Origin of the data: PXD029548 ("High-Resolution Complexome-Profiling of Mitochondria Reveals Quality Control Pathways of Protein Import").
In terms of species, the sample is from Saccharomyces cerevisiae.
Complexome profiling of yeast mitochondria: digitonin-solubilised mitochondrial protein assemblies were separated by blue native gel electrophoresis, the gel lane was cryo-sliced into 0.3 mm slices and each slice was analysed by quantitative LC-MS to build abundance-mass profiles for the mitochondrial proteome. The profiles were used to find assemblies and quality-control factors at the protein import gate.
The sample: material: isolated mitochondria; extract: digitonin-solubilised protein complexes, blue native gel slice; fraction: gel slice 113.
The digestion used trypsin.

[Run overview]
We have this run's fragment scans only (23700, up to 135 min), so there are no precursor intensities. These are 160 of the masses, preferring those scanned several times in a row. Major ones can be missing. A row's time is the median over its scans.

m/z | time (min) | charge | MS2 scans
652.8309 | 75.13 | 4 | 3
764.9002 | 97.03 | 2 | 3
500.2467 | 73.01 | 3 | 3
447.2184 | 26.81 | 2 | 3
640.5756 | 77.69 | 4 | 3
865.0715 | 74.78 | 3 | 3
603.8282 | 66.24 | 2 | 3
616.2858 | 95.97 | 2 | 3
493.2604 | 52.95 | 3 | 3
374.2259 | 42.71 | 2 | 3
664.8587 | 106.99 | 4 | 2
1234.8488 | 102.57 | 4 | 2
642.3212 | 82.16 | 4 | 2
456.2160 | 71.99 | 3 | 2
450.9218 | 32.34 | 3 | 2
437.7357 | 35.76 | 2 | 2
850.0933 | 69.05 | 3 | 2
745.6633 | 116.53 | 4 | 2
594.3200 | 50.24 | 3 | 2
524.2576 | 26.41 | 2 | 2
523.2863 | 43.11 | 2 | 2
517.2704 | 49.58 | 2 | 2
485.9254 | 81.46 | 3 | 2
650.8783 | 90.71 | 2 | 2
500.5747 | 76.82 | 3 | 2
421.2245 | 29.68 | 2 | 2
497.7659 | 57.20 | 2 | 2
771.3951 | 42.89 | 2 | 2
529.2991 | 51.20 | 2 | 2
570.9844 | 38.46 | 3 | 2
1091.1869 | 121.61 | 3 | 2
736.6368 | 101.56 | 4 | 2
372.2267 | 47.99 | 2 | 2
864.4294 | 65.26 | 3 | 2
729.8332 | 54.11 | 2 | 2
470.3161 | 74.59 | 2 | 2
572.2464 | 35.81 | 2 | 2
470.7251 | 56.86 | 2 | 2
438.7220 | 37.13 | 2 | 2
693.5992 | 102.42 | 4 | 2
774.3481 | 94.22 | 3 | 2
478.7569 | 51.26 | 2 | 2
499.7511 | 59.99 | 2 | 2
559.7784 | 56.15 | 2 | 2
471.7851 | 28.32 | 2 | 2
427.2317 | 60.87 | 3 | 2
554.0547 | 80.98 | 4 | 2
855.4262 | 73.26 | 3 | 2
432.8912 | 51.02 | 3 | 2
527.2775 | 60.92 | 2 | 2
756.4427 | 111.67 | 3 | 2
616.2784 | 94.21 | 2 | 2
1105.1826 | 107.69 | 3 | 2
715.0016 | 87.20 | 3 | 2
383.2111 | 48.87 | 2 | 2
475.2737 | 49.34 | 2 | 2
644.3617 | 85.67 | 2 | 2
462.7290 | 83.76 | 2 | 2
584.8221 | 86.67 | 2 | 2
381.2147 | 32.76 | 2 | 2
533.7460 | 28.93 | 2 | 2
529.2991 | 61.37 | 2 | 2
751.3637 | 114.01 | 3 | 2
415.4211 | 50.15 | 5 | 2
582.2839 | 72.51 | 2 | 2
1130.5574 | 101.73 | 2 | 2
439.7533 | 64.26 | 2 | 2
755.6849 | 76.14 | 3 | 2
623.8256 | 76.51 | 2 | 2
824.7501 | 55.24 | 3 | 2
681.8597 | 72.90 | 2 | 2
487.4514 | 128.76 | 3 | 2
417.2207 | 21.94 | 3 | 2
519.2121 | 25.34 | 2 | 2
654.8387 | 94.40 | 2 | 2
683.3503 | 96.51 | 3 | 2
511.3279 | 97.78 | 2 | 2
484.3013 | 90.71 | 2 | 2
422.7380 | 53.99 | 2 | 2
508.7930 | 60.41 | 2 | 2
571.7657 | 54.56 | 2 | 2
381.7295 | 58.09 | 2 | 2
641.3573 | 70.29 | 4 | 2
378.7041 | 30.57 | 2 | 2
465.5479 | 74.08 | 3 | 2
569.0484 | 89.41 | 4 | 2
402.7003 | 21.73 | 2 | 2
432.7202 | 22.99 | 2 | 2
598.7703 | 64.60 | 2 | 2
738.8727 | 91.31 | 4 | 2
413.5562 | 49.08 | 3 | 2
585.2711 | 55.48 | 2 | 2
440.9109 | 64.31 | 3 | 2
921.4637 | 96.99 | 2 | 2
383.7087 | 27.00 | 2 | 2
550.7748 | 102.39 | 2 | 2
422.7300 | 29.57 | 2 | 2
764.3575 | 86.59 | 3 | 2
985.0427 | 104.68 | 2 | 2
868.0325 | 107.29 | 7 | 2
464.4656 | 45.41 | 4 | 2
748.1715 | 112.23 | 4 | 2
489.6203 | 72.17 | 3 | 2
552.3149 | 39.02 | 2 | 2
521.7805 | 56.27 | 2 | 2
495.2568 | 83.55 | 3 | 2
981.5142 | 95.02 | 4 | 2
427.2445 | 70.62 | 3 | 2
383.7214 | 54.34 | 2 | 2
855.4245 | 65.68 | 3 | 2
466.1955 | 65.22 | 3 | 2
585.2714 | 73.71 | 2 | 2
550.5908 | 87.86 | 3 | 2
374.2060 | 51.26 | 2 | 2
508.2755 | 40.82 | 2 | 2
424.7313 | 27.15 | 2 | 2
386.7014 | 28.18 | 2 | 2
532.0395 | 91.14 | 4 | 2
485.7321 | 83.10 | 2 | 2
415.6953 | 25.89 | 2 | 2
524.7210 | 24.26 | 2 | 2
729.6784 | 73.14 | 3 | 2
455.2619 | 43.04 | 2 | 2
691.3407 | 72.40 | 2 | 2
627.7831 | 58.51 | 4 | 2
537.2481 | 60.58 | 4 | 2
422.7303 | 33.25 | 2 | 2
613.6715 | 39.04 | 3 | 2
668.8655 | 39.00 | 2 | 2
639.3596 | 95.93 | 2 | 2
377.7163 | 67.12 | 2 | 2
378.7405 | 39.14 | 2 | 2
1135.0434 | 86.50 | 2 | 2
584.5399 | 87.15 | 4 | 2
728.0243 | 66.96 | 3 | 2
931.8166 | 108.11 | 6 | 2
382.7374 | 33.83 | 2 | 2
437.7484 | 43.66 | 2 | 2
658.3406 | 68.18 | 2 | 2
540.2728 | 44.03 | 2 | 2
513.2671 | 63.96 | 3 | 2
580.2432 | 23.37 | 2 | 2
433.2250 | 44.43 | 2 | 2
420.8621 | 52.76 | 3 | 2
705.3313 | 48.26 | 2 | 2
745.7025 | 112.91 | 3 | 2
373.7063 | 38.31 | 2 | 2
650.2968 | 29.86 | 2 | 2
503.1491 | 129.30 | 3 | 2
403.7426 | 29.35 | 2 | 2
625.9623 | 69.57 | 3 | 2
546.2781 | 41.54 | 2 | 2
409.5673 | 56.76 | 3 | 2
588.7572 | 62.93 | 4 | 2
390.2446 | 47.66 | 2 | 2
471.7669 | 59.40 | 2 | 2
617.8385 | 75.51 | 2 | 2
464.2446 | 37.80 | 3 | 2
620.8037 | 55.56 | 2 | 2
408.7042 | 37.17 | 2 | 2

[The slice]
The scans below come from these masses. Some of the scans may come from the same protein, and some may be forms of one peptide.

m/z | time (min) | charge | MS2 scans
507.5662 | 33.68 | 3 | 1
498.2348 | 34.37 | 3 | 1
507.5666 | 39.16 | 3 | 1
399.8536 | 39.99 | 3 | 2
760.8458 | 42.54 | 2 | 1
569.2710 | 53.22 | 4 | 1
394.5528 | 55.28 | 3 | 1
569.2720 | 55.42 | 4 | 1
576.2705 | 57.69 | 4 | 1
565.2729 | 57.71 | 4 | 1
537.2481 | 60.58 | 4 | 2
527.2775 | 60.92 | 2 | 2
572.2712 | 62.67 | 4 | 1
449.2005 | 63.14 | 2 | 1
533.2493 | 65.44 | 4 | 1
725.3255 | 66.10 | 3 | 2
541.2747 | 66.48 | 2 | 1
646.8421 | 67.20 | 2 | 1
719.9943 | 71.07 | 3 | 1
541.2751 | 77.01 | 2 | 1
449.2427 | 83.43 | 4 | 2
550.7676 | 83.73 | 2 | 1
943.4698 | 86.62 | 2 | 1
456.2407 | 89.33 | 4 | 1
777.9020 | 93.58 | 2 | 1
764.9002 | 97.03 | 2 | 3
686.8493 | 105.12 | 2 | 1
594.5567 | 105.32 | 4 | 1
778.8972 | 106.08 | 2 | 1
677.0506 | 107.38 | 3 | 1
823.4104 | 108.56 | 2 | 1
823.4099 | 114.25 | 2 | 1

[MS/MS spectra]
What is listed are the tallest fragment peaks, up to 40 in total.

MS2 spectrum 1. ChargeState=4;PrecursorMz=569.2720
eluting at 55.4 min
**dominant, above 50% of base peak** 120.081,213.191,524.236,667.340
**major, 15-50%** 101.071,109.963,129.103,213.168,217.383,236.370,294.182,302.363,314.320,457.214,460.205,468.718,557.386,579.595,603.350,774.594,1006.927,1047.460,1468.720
Suggested sequence: KHGHNETDQPSFTQPLM(+15.99)YK
P(correct): 60%
Assigned peaks: 457.214 (y3); 667.340 (y5); 460.205 (b8^2+); 1047.460 (b9); 524.236 (b9^2+); 129.103 (y1-H2O); 603.350 (y5-CH4SO); 101.071 (imm. Q); 120.081 (imm. F)

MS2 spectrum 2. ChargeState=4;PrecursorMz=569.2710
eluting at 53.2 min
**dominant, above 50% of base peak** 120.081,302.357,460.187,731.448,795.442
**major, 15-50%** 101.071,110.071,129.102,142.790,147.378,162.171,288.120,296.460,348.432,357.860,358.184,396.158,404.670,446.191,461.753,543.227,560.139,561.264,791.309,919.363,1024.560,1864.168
Suggested sequence: HGHNETDQPSFTQPLM(+15.99)YKK
P(correct): 90%
Assigned peaks: 795.442 (y6); 1024.560 (y8); 446.191 (b4); 288.120 (b5^2+); 791.309 (b7); 396.158 (b7^2+); 919.363 (b8); 460.187 (b8^2+); 129.102 (y1-H2O); 731.448 (y6-CH4SO); 543.227 (b10-H2O^2+); 561.264 (internal PSFTQ); 101.071 (imm. Q); 110.071 (imm. H); 120.081 (imm. F)

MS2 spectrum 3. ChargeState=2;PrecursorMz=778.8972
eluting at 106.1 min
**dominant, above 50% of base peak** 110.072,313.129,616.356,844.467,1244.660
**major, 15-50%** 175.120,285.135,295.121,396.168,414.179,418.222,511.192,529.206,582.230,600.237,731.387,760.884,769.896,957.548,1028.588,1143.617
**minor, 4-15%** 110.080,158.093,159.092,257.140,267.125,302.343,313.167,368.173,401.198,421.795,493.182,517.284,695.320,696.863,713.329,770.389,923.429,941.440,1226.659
Suggested sequence: (+27.99)-FHTDAIIDVVGWR
P(correct): 90%
Assigned peaks: 175.120 (y1); 418.222 (y3); 517.284 (y4); 616.356 (y5); 731.387 (y6); 844.467 (y7); 957.548 (y8); 1028.588 (y9); 1143.617 (y10); 1244.660 (y11); 313.129 (b2); 414.179 (b3); 529.206 (b4); 600.237 (b5); 713.329 (b6); 941.440 (b8); 158.093 (y1-NH3); 401.198 (y3-NH3); 1226.659 (y11-H2O); 295.121 (b2-H2O); 396.168 (b3-H2O); 511.192 (b4-H2O); 582.230 (b5-H2O); 695.320 (b6-H2O); 923.429 (b8-H2O); 285.135 (a2); 769.896 (prec-H2O^2+); 770.389 (prec-NH3^2+); 110.072 (imm. H); 159.092 (imm. W)

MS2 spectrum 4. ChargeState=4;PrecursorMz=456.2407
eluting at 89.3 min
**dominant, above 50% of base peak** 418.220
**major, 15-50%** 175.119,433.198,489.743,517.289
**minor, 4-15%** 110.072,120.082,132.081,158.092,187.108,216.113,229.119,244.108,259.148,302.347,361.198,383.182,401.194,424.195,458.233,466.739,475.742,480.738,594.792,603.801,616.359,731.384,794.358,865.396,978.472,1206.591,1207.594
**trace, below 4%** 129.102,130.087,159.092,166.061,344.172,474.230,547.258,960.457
Relative to scan 3, the neutral mass is about 265.15 Da heavier. Shared peaks include scan 3's y1, y3, y4, y5 and y6. Shifted by that mass: that scan's b4 to 794.358 (b6 here), b5 to 865.396 (b7 here), b6 to 978.472 (b8 here), b8 to 1206.591 (b10 here).
Suggested sequence: (+27.99)-HKFHTDAIIDVVGWR
P(correct): 85%
Assigned peaks: 175.119 (y1); 361.198 (y2); 418.220 (y3); 517.289 (y4); 259.148 (y4^2+); 616.359 (y5); 731.384 (y6); 166.061 (b1); 794.358 (b6); 865.396 (b7); 433.198 (b7^2+); 978.472 (b8); 489.743 (b8^2+); 1206.591 (b10); 603.801 (b10^2+); 158.092 (y1-NH3); 344.172 (y2-NH3); 401.194 (y3-NH3); 424.195 (b3-NH3); 480.738 (b8-H2O^2+); 594.792 (b10-H2O^2+); 216.113 (internal GW-CO); 229.119 (internal ID); 244.108 (internal GW); 110.072 (imm. H); 120.082 (imm. F); 159.092 (imm. W); 1207.594 (b10 iso1)

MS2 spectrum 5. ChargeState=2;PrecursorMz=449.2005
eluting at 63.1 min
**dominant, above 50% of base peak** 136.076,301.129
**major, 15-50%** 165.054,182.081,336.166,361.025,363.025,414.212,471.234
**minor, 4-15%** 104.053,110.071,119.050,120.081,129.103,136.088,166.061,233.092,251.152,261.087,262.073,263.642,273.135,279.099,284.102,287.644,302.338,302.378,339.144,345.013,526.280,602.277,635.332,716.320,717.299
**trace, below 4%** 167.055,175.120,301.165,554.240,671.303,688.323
Suggested sequence: YHLGMNY
P(correct): 95%
Assigned peaks: 182.081 (y1); 301.129 (b2); 414.212 (b3); 471.234 (b4); 602.277 (b5); 716.320 (b6); 279.099 (y2-NH3); 717.299 (y6-NH3); 273.135 (a2); 688.323 (a6); 251.152 (internal HL); 104.053 (imm. M); 110.071 (imm. H); 136.076 (imm. Y)

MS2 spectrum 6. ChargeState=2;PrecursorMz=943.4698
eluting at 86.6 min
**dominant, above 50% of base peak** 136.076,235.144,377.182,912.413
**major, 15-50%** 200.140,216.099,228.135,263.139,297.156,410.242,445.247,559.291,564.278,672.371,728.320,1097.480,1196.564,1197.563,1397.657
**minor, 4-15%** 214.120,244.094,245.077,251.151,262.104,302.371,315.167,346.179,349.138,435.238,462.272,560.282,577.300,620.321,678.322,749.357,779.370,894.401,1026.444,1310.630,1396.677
Suggested sequence: YVNLSLVANPSHLESQD
P(correct): 99%
Assigned peaks: 262.104 (y2); 349.138 (y3); 728.320 (y6); 912.413 (y8); 1026.444 (y9); 1097.480 (y10); 1196.564 (y11); 1396.677 (y13); 263.139 (b2); 377.182 (b3); 577.300 (b5); 244.094 (y2-H2O); 245.077 (y2-NH3); 894.401 (y8-H2O); 559.291 (b5-H2O); 560.282 (b5-NH3); 672.371 (b6-H2O); 235.144 (a2); 200.140 (internal NL-CO); 214.120 (internal VN); 216.099 (internal SQ); 228.135 (internal NL); 251.151 (internal HL); 297.156 (internal NLS-H2O); 315.167 (internal NLS); 435.238 (internal PSHL); 564.278 (internal PSHLE); 136.076 (imm. Y); 1197.563 (y11 iso1)

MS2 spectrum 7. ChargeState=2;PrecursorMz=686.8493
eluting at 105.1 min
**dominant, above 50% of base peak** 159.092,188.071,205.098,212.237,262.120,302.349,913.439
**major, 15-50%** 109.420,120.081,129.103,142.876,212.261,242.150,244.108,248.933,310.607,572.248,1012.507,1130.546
Suggested sequence: FHTDAIIDVVGW
P(correct): 90%
Assigned peaks: 205.098 (y1); 262.120 (y2); 572.248 (b5); 913.439 (b8); 1012.507 (b9); 244.108 (y2-H2O); 120.081 (imm. F); 159.092 (imm. W)

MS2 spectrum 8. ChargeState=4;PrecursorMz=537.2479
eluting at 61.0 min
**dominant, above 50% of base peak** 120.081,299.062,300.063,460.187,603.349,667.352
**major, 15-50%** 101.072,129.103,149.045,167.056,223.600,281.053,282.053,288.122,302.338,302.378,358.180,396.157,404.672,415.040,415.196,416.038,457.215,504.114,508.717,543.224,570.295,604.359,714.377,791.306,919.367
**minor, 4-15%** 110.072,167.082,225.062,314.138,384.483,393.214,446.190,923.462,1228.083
Relative to scan 2, this peptide measures about 128.09 Da lighter. The peaks in common include that scan's b4, b5^2+, b7, b7^2+, b8 and b8^2+. Moved by the same mass: scan 2's y6 to 667.352 (y5 here).
Suggested sequence: HGHNETDQPSFTQPLM(+15.99)YK
P(correct): 90%
Assigned peaks: 457.215 (y3); 570.295 (y4); 667.352 (y5); 446.190 (b4); 223.600 (b4^2+); 288.122 (b5^2+); 791.306 (b7); 396.157 (b7^2+); 919.367 (b8); 460.187 (b8^2+); 508.717 (b9^2+); 129.103 (y1-H2O); 393.214 (y3-CH4SO); 603.349 (y5-CH4SO); 314.138 (b3-H2O); 543.224 (b10-H2O^2+); 358.180 (internal PLM(+15.99)); 101.072 (imm. Q); 110.072 (imm. H); 120.081 (imm. F)

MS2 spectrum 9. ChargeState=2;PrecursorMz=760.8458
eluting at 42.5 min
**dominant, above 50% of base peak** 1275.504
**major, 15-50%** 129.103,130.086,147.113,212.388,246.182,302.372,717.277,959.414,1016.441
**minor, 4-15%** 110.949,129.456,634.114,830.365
Suggested sequence: (+27.99)-GSSARDDIEGSGDVK
P(correct): 20%
Could also be: GSS(+27.99)ARDDIEGSGDVK [5%]; GS(+27.99)SARDDIEGSGDVK [5%]
These differ only in where the modification sits.
Assigned peaks, assuming the first: 147.113 (y1); 246.182 (y2); 717.277 (b7); 830.365 (b8); 959.414 (b9); 1016.441 (b10); 1275.504 (b13); 129.103 (y1-H2O); 130.086 (y1-NH3)

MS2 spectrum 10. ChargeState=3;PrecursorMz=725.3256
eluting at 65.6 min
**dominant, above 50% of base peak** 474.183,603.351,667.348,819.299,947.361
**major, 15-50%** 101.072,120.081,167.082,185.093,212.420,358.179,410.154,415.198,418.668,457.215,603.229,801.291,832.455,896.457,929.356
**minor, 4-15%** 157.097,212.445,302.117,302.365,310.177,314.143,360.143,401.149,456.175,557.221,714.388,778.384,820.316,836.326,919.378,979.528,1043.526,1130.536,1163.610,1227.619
Relative to scan 8, the neutral mass is about 27.99 Da heavier. The peaks in common include that scan's y3 and y5. Moved by the same mass, divided by the ion's charge: that scan's b4 to 474.183, b5^2+ to 302.117, b7 to 819.299, b7^2+ to 410.154, b8 to 947.361.
Suggested sequence: (+27.99)-HGHNETDQPSFTQPLM(+15.99)YK
P(correct): 90%
Assigned peaks: 310.177 (y2); 457.215 (y3); 667.348 (y5); 896.457 (y7); 1043.526 (y8); 1227.619 (y10); 360.143 (b3); 474.183 (b4); 603.229 (b5); 302.117 (b5^2+); 819.299 (b7); 410.154 (b7^2+); 947.361 (b8); 603.351 (y5-CH4SO); 778.384 (y6-NH3); 832.455 (y7-CH4SO); 979.528 (y8-CH4SO); 1163.610 (y10-CH4SO); 456.175 (b4-H2O); 801.291 (b7-H2O); 401.149 (b7-H2O^2+); 929.356 (b8-H2O); 557.221 (b10-H2O^2+); 157.097 (internal PS-CO); 167.082 (internal PS-H2O); 185.093 (internal PS); 358.179 (internal PLM(+15.99)); 101.072 (imm. Q); 120.081 (imm. F)

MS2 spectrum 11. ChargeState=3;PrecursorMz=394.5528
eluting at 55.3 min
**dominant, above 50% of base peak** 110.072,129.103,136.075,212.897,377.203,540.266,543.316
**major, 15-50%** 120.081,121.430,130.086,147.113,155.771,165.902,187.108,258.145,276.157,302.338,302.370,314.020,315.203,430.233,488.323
Suggested sequence: KSVIDVYTEK
P(correct): 99%
Assigned peaks: 147.113 (y1); 276.157 (y2); 377.203 (y3); 540.266 (y4); 315.203 (b3); 543.316 (b5); 129.103 (y1-H2O); 130.086 (y1-NH3); 258.145 (y2-H2O); 187.108 (internal SV); 136.075 (imm. Y)

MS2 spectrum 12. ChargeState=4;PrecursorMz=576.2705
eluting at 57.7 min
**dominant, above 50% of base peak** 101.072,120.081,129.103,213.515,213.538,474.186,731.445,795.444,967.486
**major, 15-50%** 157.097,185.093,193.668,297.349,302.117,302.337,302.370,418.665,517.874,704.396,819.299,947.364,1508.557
Suggested sequence: (+27.99)-HGHNETDQPSFTQPLM(+15.99)YKK
P(correct): 35%
Assigned peaks: 795.444 (y6); 474.186 (b4); 302.117 (b5^2+); 819.299 (b7); 947.364 (b8); 129.103 (y1-H2O); 731.445 (y6-CH4SO); 101.072 (imm. Q); 120.081 (imm. F)

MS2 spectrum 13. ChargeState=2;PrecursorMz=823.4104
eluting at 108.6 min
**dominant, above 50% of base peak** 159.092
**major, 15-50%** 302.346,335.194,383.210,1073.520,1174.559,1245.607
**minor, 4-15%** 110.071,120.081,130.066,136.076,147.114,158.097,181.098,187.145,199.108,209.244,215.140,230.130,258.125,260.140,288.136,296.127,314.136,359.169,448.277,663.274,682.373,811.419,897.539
Suggested sequence: LTWATS(+27.99)FESFLSTK
P(correct): 85%
Assigned peaks: 147.114 (y1); 335.194 (y3); 448.277 (y4); 682.373 (y6); 811.419 (y7); 1073.520 (y9); 1174.559 (y10); 1245.607 (y11); 215.140 (b2); 383.210 (b3-H2O); 187.145 (a2); 230.130 (internal WA-CO); 258.125 (internal WA); 260.140 (internal TW-CO); 288.136 (internal TW); 120.081 (imm. F); 159.092 (imm. W)

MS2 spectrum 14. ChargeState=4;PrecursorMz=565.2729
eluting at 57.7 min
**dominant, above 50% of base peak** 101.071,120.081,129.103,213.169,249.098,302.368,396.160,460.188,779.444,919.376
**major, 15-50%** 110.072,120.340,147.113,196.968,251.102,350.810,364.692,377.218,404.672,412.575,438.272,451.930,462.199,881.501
Relative to scan 2, the neutral mass is about 15.99 Da lighter. The peaks in common include that scan's b7^2+, b8 and b8^2+. Shifted by that mass: scan 2's y6 to 779.444.
Suggested sequence: HGHNETDQPSFTQPLMYKK
P(correct): 90%
Assigned peaks: 147.113 (y1); 438.272 (y3); 779.444 (y6); 396.160 (b7^2+); 919.376 (b8); 460.188 (b8^2+); 129.103 (y1-H2O); 101.071 (imm. Q); 110.072 (imm. H); 120.081 (imm. F)

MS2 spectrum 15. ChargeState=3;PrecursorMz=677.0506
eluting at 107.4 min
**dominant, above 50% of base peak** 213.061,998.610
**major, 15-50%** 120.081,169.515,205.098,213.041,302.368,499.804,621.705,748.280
Suggested sequence: FGLEGLESVVPGIKTLVDR
P(correct): 60%
Assigned peaks: 998.610 (y9); 499.804 (y9^2+); 205.098 (b2); 120.081 (imm. F)

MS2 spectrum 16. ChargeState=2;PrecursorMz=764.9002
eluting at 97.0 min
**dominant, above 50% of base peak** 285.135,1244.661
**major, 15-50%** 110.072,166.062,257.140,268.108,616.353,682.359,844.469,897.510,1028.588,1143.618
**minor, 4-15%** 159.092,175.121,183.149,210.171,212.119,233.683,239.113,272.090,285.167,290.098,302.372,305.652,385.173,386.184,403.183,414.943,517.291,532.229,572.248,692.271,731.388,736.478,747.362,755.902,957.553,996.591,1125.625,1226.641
Compared with scan 3, the neutral mass is about 27.99 Da lighter. Recurring here: scan 3's y4, y5, y6, y7, y8, y9, y10 and y11. Moved by the same mass: scan 3's b2 to 285.135, b3 to 386.184, b5 to 572.248.
Suggested sequence: FHTDAIIDVVGWR
P(correct): 99%
Assigned peaks: 175.121 (y1); 517.291 (y4); 616.353 (y5); 731.388 (y6); 844.469 (y7); 957.553 (y8); 1028.588 (y9); 1143.618 (y10); 1244.661 (y11); 285.135 (b2); 386.184 (b3); 572.248 (b5); 1226.641 (y11-H2O); 682.359 (y12-H2O^2+); 257.140 (a2); 755.902 (prec-H2O^2+); 239.113 (internal HT); 110.072 (imm. H); 159.092 (imm. W)

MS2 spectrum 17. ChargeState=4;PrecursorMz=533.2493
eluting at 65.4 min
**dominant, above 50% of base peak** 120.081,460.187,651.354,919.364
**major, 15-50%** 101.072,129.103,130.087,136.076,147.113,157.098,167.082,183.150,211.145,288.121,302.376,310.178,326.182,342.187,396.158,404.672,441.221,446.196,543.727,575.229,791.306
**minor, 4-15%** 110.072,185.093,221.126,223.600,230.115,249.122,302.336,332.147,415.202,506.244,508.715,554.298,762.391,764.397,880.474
Against scan 8, the neutral mass is about 15.99 Da lighter. Shared peaks include scan 8's b4, b4^2+, b5^2+, b7, b7^2+, b8, b8^2+ and b9^2+. Moved by the same mass: scan 8's y3 to 441.221, y4 to 554.298, y5 to 651.354.
Suggested sequence: HGHNETDQPSFTQPLMYK
P(correct): 99%
Assigned peaks: 147.113 (y1); 310.178 (y2); 441.221 (y3); 554.298 (y4); 651.354 (y5); 326.182 (y5^2+); 880.474 (y7); 332.147 (b3); 446.196 (b4); 223.600 (b4^2+); 575.229 (b5); 288.121 (b5^2+); 791.306 (b7); 396.158 (b7^2+); 919.364 (b8); 460.187 (b8^2+); 508.715 (b9^2+); 129.103 (y1-H2O); 130.087 (y1-NH3); 762.391 (y6-NH3); 157.098 (internal PS-CO); 167.082 (internal PS-H2O); 183.150 (internal PL-CO); 185.093 (internal PS); 211.145 (internal PL); 230.115 (internal TQ); 249.122 (internal FT); 342.187 (internal PLM); 101.072 (imm. Q); 110.072 (imm. H); 120.081 (imm. F); 136.076 (imm. Y)

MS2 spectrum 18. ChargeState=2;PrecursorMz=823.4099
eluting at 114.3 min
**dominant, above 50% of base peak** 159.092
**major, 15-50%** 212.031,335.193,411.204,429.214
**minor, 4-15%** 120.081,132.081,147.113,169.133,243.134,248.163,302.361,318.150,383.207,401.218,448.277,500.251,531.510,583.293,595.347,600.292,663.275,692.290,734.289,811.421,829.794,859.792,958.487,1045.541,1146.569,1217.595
Same precursor as scan 13, but 6 min later. A modification may sit on another residue here, which would move the fragments between the two sites. The peaks in common include that scan's y1, y3, y4 and y7.
Suggested sequence: (+27.99)-LTWATSFESFLSTK
P(correct): 85%
Could also be: LT(+27.99)WATSFESFLSTK [5%]
These differ only in where the modification sits.
Assigned peaks, assuming the first: 147.113 (y1); 248.163 (y2); 335.193 (y3); 448.277 (y4); 595.347 (y5); 811.421 (y7); 958.487 (y8); 1146.569 (y10); 243.134 (b2); 429.214 (b3); 500.251 (b4); 411.204 (b3-H2O); 583.293 (b5-H2O); 401.218 (a3); 120.081 (imm. F); 159.092 (imm. W)

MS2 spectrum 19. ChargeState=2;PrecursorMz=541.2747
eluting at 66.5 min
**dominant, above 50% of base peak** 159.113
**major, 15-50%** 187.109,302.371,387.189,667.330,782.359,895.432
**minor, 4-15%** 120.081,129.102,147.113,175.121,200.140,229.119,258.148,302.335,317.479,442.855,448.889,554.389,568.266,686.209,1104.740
Suggested sequence: SVIDVYT(+27.99)EK
P(correct): 90%
Assigned peaks: 147.113 (y1); 568.266 (y4); 667.330 (y5); 782.359 (y6); 895.432 (y7); 187.109 (b2); 129.102 (y1-H2O); 258.148 (y2-H2O); 387.189 (y3-H2O); 159.113 (a2); 229.119 (internal ID)

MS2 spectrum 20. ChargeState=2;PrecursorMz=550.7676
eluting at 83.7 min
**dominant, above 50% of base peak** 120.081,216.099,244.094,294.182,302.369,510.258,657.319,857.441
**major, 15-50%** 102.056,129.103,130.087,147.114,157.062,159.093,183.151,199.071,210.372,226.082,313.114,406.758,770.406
Suggested sequence: NESIFSEFK
P(correct): 99%
Assigned peaks: 147.114 (y1); 294.182 (y2); 510.258 (y4); 657.319 (y5); 770.406 (y6); 857.441 (y7); 244.094 (b2); 129.103 (y1-H2O); 130.087 (y1-NH3); 226.082 (b2-H2O); 313.114 (b3-H2O); 216.099 (a2); 102.056 (imm. E); 120.081 (imm. F)

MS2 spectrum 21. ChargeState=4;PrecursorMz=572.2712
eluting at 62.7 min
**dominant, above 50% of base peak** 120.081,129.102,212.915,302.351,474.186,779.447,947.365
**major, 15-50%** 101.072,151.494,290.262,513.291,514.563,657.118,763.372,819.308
Suggested sequence: (+27.99)-HGHNETDQPSFTQPLMYKK
P(correct): 25%
Could also be: HGHNET(+27.99)DQPSFTQPLMYKK [10%]
These differ only in where the modification sits.
Assigned peaks, assuming the first: 779.447 (y6); 474.186 (b4); 819.308 (b7); 947.365 (b8); 129.102 (y1-H2O); 101.072 (imm. Q); 120.081 (imm. F)

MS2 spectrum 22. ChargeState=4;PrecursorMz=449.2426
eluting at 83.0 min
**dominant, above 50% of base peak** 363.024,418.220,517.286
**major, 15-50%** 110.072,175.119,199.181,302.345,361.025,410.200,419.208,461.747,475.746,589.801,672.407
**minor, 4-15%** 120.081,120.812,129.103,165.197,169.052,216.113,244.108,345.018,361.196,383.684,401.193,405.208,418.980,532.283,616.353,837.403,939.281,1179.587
Against scan 4, this peptide measures about 27.99 Da lighter. Shared peaks include scan 4's y1, y2, y3, y4 and y5. Shifted by that mass, divided by the ion's charge: that scan's b7 to 837.403, b7^2+ to 419.208, b8^2+ to 475.746, b10^2+ to 589.801.
Suggested sequence: HKFHTDAIIDVVGWR
P(correct): 99%
Assigned peaks: 175.119 (y1); 361.196 (y2); 418.220 (y3); 517.286 (y4); 616.353 (y5); 383.684 (b6^2+); 837.403 (b7); 419.208 (b7^2+); 475.746 (b8^2+); 532.283 (b9^2+); 589.801 (b10^2+); 401.193 (y3-NH3); 410.200 (b7-H2O^2+); 216.113 (internal GW-CO); 244.108 (internal GW); 110.072 (imm. H); 120.081 (imm. F)

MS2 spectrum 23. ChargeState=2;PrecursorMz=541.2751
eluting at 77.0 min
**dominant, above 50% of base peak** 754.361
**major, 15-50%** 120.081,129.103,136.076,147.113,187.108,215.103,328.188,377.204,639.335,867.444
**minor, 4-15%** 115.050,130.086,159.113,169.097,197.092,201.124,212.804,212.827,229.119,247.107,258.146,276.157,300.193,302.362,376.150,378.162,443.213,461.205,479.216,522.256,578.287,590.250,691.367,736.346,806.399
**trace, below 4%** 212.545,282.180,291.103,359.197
Compared with scan 11, this peptide measures about 100.10 Da lighter. Shared peaks include that scan's y1, y2 and y3. Moved by the same mass: scan 11's b3 to 215.103 (b2 here), b5 to 443.213 (b4 here).
Suggested sequence: (+27.99)-SVIDVYTEK
P(correct): 85%
Assigned peaks: 147.113 (y1); 276.157 (y2); 377.204 (y3); 639.335 (y5); 754.361 (y6); 867.444 (y7); 215.103 (b2); 328.188 (b3); 443.213 (b4); 806.399 (b7); 129.103 (y1-H2O); 130.086 (y1-NH3); 258.146 (y2-H2O); 359.197 (y3-H2O); 522.256 (y4-H2O); 736.346 (y6-H2O); 197.092 (b2-H2O); 187.108 (a2); 300.193 (a3); 201.124 (internal ID-CO); 229.119 (internal ID); 479.216 (internal DVYT); 136.076 (imm. Y)

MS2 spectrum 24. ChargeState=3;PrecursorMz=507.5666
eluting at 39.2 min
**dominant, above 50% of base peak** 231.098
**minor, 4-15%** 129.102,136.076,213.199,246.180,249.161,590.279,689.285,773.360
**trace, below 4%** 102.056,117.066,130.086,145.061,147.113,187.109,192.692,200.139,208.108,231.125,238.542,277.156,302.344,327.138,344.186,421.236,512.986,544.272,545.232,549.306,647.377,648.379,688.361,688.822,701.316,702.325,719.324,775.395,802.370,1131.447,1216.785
Suggested sequence: GSSARDDIEGS(+27.99)GDVK
P(correct): 35%
Assigned peaks: 147.113 (y1); 246.180 (y2); 590.279 (y6); 719.324 (y7); 688.822 (y13^2+); 145.061 (b2); 689.285 (b7); 802.370 (b8); 129.102 (y1-H2O); 130.086 (y1-NH3); 344.186 (y3-NH3); 701.316 (y7-H2O); 117.066 (a2); 102.056 (imm. E)

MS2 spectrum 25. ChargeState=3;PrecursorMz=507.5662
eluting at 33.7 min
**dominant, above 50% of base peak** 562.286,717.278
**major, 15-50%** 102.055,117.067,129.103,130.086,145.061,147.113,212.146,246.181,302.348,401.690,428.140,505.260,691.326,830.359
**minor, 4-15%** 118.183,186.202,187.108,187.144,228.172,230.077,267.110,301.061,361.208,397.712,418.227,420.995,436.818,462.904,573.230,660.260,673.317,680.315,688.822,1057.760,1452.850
Suggested sequence: GSS(+27.99)ARDDIEGSGDVK
P(correct): 75%
Could also be: (+27.99)-GSSARDDIEGSGDVK [10%]
These differ only in where the modification sits.
Assigned peaks, assuming the first: 147.113 (y1); 246.181 (y2); 361.208 (y3); 418.227 (y4); 505.260 (y5); 562.286 (y6); 691.326 (y7); 688.822 (y13^2+); 145.061 (b2); 717.278 (b7); 830.359 (b8); 129.103 (y1-H2O); 130.086 (y1-NH3); 228.172 (y2-H2O); 673.317 (y7-H2O); 680.315 (y13-NH3^2+); 117.067 (a2); 102.055 (imm. E)

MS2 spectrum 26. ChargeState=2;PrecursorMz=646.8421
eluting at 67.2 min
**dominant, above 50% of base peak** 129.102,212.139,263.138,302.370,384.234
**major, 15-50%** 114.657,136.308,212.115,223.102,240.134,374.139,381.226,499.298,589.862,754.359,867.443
Suggested sequence: (-17.03)-QKSVIDVYTEK
P(correct): 90%
Assigned peaks: 754.359 (y6); 867.443 (y7); 240.134 (b2); 129.102 (y1-H2O); 212.139 (a2)

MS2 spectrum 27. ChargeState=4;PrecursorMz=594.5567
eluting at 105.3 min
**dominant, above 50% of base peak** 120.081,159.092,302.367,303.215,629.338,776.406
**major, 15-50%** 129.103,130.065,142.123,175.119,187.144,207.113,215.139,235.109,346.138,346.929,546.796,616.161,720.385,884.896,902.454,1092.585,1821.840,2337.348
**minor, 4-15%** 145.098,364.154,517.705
Suggested sequence: LTWATSFESFLSTKFPNDKR
P(correct): 90%
Assigned peaks: 175.119 (y1); 303.215 (y2); 629.338 (y5); 776.406 (y6); 1092.585 (y9); 546.796 (y9^2+); 720.385 (y12^2+); 215.139 (b2); 187.144 (a2); 207.113 (internal SF-CO); 235.109 (internal SF); 120.081 (imm. F); 159.092 (imm. W)

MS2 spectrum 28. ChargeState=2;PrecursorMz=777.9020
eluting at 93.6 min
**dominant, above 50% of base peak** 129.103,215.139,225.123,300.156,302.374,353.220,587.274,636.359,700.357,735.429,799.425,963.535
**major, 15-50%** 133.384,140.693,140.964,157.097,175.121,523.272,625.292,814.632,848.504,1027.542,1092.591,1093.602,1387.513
Suggested sequence: ELGVEDIVLGM(+15.99)AHR
P(correct): 90%
Assigned peaks: 175.121 (y1); 587.274 (y5); 700.357 (y6); 799.425 (y7); 1027.542 (y9); 300.156 (b3); 523.272 (y5-CH4SO); 636.359 (y6-CH4SO); 735.429 (y7-CH4SO); 963.535 (y9-CH4SO); 225.123 (b2-H2O); 215.139 (a2); 129.103 (internal GV-CO); 157.097 (internal GV)

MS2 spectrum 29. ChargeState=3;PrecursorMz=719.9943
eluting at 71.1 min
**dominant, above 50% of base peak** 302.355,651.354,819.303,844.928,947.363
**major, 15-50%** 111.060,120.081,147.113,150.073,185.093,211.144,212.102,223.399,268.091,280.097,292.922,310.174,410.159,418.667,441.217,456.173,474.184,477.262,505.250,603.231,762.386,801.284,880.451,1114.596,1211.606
Compared with scan 10, the neutral mass is about 15.99 Da lighter. Recurring here: that scan's b4, b5, b7, b7^2+, b8 and y2. Shifted by that mass: that scan's y3 to 441.217, y5 to 651.354, y7 to 880.451, y10 to 1211.606.
Suggested sequence: (+27.99)-HGHNETDQPSFTQPLMYK
P(correct): 85%
Assigned peaks: 147.113 (y1); 310.174 (y2); 441.217 (y3); 651.354 (y5); 880.451 (y7); 1211.606 (y10); 474.184 (b4); 603.231 (b5); 819.303 (b7); 410.159 (b7^2+); 947.363 (b8); 762.386 (y6-NH3); 456.173 (b4-H2O); 801.284 (b7-H2O); 185.093 (internal PS); 211.144 (internal PL); 505.250 (internal PLMY); 120.081 (imm. F)

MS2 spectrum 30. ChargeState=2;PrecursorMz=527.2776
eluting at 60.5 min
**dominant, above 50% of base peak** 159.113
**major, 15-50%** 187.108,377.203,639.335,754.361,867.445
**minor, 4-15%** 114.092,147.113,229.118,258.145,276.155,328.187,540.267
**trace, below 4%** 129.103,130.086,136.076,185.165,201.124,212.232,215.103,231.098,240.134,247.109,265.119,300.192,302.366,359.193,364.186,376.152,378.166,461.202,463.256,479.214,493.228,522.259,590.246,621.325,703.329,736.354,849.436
Against scan 19, the neutral mass is about 27.99 Da lighter. Recurring here: scan 19's b2 and y1. Moved by the same mass: that scan's y4 to 540.267, y5 to 639.335, y6 to 754.361, y7 to 867.445.
Suggested sequence: SVIDVYTEK
P(correct): 99%
Assigned peaks: 147.113 (y1); 276.155 (y2); 377.203 (y3); 540.267 (y4); 639.335 (y5); 754.361 (y6); 867.445 (y7); 187.108 (b2); 300.192 (b3); 129.103 (y1-H2O); 130.086 (y1-NH3); 258.145 (y2-H2O); 359.193 (y3-H2O); 522.259 (y4-H2O); 621.325 (y5-H2O); 736.354 (y6-H2O); 849.436 (y7-H2O); 159.113 (a2); 201.124 (internal ID-CO); 215.103 (internal DV); 229.118 (internal ID); 231.098 (internal TE); 247.109 (internal YT-H2O); 265.119 (internal YT); 328.187 (internal VID); 364.186 (internal VYT); 378.166 (internal DVY); 479.214 (internal DVYT); 493.228 (internal VYTE); 136.076 (imm. Y)

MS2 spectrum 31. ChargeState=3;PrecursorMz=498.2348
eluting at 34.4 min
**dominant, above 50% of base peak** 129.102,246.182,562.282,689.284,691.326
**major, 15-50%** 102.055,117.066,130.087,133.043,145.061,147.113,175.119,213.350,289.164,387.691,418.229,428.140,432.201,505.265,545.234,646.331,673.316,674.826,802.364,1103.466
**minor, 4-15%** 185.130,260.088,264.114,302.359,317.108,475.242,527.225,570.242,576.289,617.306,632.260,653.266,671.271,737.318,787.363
Suggested sequence: GSSARDDIEGSGDVK
P(correct): 99%
Assigned peaks: 147.113 (y1); 246.182 (y2); 418.229 (y4); 505.265 (y5); 562.282 (y6); 691.326 (y7); 674.826 (y13^2+); 145.061 (b2); 689.284 (b7); 802.364 (b8); 129.102 (y1-H2O); 130.087 (y1-NH3); 673.316 (y7-H2O); 671.271 (b7-H2O); 117.066 (a2); 260.088 (internal SGD); 317.108 (internal GSGD); 102.055 (imm. E)

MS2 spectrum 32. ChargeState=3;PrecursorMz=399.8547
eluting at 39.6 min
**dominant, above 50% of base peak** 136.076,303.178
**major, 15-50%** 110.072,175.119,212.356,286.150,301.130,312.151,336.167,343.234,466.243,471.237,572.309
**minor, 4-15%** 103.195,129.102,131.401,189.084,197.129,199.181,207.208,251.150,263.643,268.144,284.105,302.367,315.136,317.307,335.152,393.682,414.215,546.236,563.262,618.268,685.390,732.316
Compared with scan 5, the neutral mass is about 300.16 Da heavier. The peaks in common include scan 5's b2, b3 and b4.
Suggested sequence: YHLGM(+15.99)NYQR
P(correct): 99%
Assigned peaks: 175.119 (y1); 303.178 (y2); 466.243 (y3); 301.130 (b2); 414.215 (b3); 471.237 (b4); 618.268 (b5); 732.316 (b6); 286.150 (y2-NH3); 563.262 (y4-NH3); 251.150 (internal HL); 110.072 (imm. H); 136.076 (imm. Y)

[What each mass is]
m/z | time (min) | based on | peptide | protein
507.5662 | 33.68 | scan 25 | GSS(+27.99)ARDDIEGSGDVK (site uncertain) | KGD1
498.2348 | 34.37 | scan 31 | GSSARDDIEGSGDVK | KGD1
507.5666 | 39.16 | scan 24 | GSSARDDIEGS(+27.99)GDVK (only a guess) | KGD1, if the peptide is right
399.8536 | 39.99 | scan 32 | YHLGM(+15.99)NYQR | KGD1
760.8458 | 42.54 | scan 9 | (+27.99)-GSSARDDIEGSGDVK (only a guess) | KGD1, if the peptide is right
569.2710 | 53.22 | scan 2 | HGHNETDQPSFTQPLM(+15.99)YKK | KGD1
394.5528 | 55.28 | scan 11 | KSVIDVYTEK | KGD1
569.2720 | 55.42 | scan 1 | KHGHNETDQPSFTQPLM(+15.99)YK (uncertain) | KGD1, if the peptide is right
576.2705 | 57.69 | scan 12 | (+27.99)-HGHNETDQPSFTQPLM(+15.99)YKK (only a guess) | KGD1, if the peptide is right
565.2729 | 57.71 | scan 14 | HGHNETDQPSFTQPLMYKK | KGD1
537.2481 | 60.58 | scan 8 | HGHNETDQPSFTQPLM(+15.99)YK | KGD1
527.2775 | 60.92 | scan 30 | SVIDVYTEK | KGD1
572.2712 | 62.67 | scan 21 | (+27.99)-HGHNETDQPSFTQPLMYKK (only a guess) | KGD1, if the peptide is right
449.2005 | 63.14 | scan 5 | YHLGMNY | KGD1
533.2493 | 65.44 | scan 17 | HGHNETDQPSFTQPLMYK | KGD1
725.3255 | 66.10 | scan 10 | (+27.99)-HGHNETDQPSFTQPLM(+15.99)YK | KGD1
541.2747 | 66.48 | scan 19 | SVIDVYT(+27.99)EK | KGD1
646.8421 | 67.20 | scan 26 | (-17.03)-QKSVIDVYTEK | KGD1
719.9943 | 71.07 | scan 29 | (+27.99)-HGHNETDQPSFTQPLMYK | KGD1
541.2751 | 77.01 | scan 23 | (+27.99)-SVIDVYTEK | KGD1
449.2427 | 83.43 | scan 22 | HKFHTDAIIDVVGWR | KGD1
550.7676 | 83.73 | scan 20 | NESIFSEFK | KGD1
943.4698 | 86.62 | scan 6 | YVNLSLVANPSHLESQD | KGD1
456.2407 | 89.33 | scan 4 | (+27.99)-HKFHTDAIIDVVGWR | KGD1
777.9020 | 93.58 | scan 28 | ELGVEDIVLGM(+15.99)AHR | KGD1
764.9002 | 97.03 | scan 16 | FHTDAIIDVVGWR | KGD1
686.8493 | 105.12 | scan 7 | FHTDAIIDVVGW | KGD1
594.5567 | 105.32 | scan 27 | LTWATSFESFLSTKFPNDKR | KGD1
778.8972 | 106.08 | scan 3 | (+27.99)-FHTDAIIDVVGWR | KGD1
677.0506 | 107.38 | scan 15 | FGLEGLESVVPGIKTLVDR (uncertain) | KGD1, if the peptide is right
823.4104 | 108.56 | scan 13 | LTWATS(+27.99)FESFLSTK | KGD1
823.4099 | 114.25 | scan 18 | (+27.99)-LTWATSFESFLSTK (site uncertain) | KGD1

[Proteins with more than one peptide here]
- Scans 2, 3, 4, 5, 6, 7, 8, 10, 11, 13, 14, 16, 17, 18, 19, 20, 22, 23, 25, 26, 27, 28, 29, 30, 31 and 32: 16 peptides of 2-oxoglutarate dehydrogenase, mitochondrial (KGD1, P20967). These scans cover residues 252-271, 293-306, 320-352, 359-375, 490-504, 506-524 and 528-538 of its 1014 residues. Scans 1, 9, 12, 15, 21 and 24 may belong here too.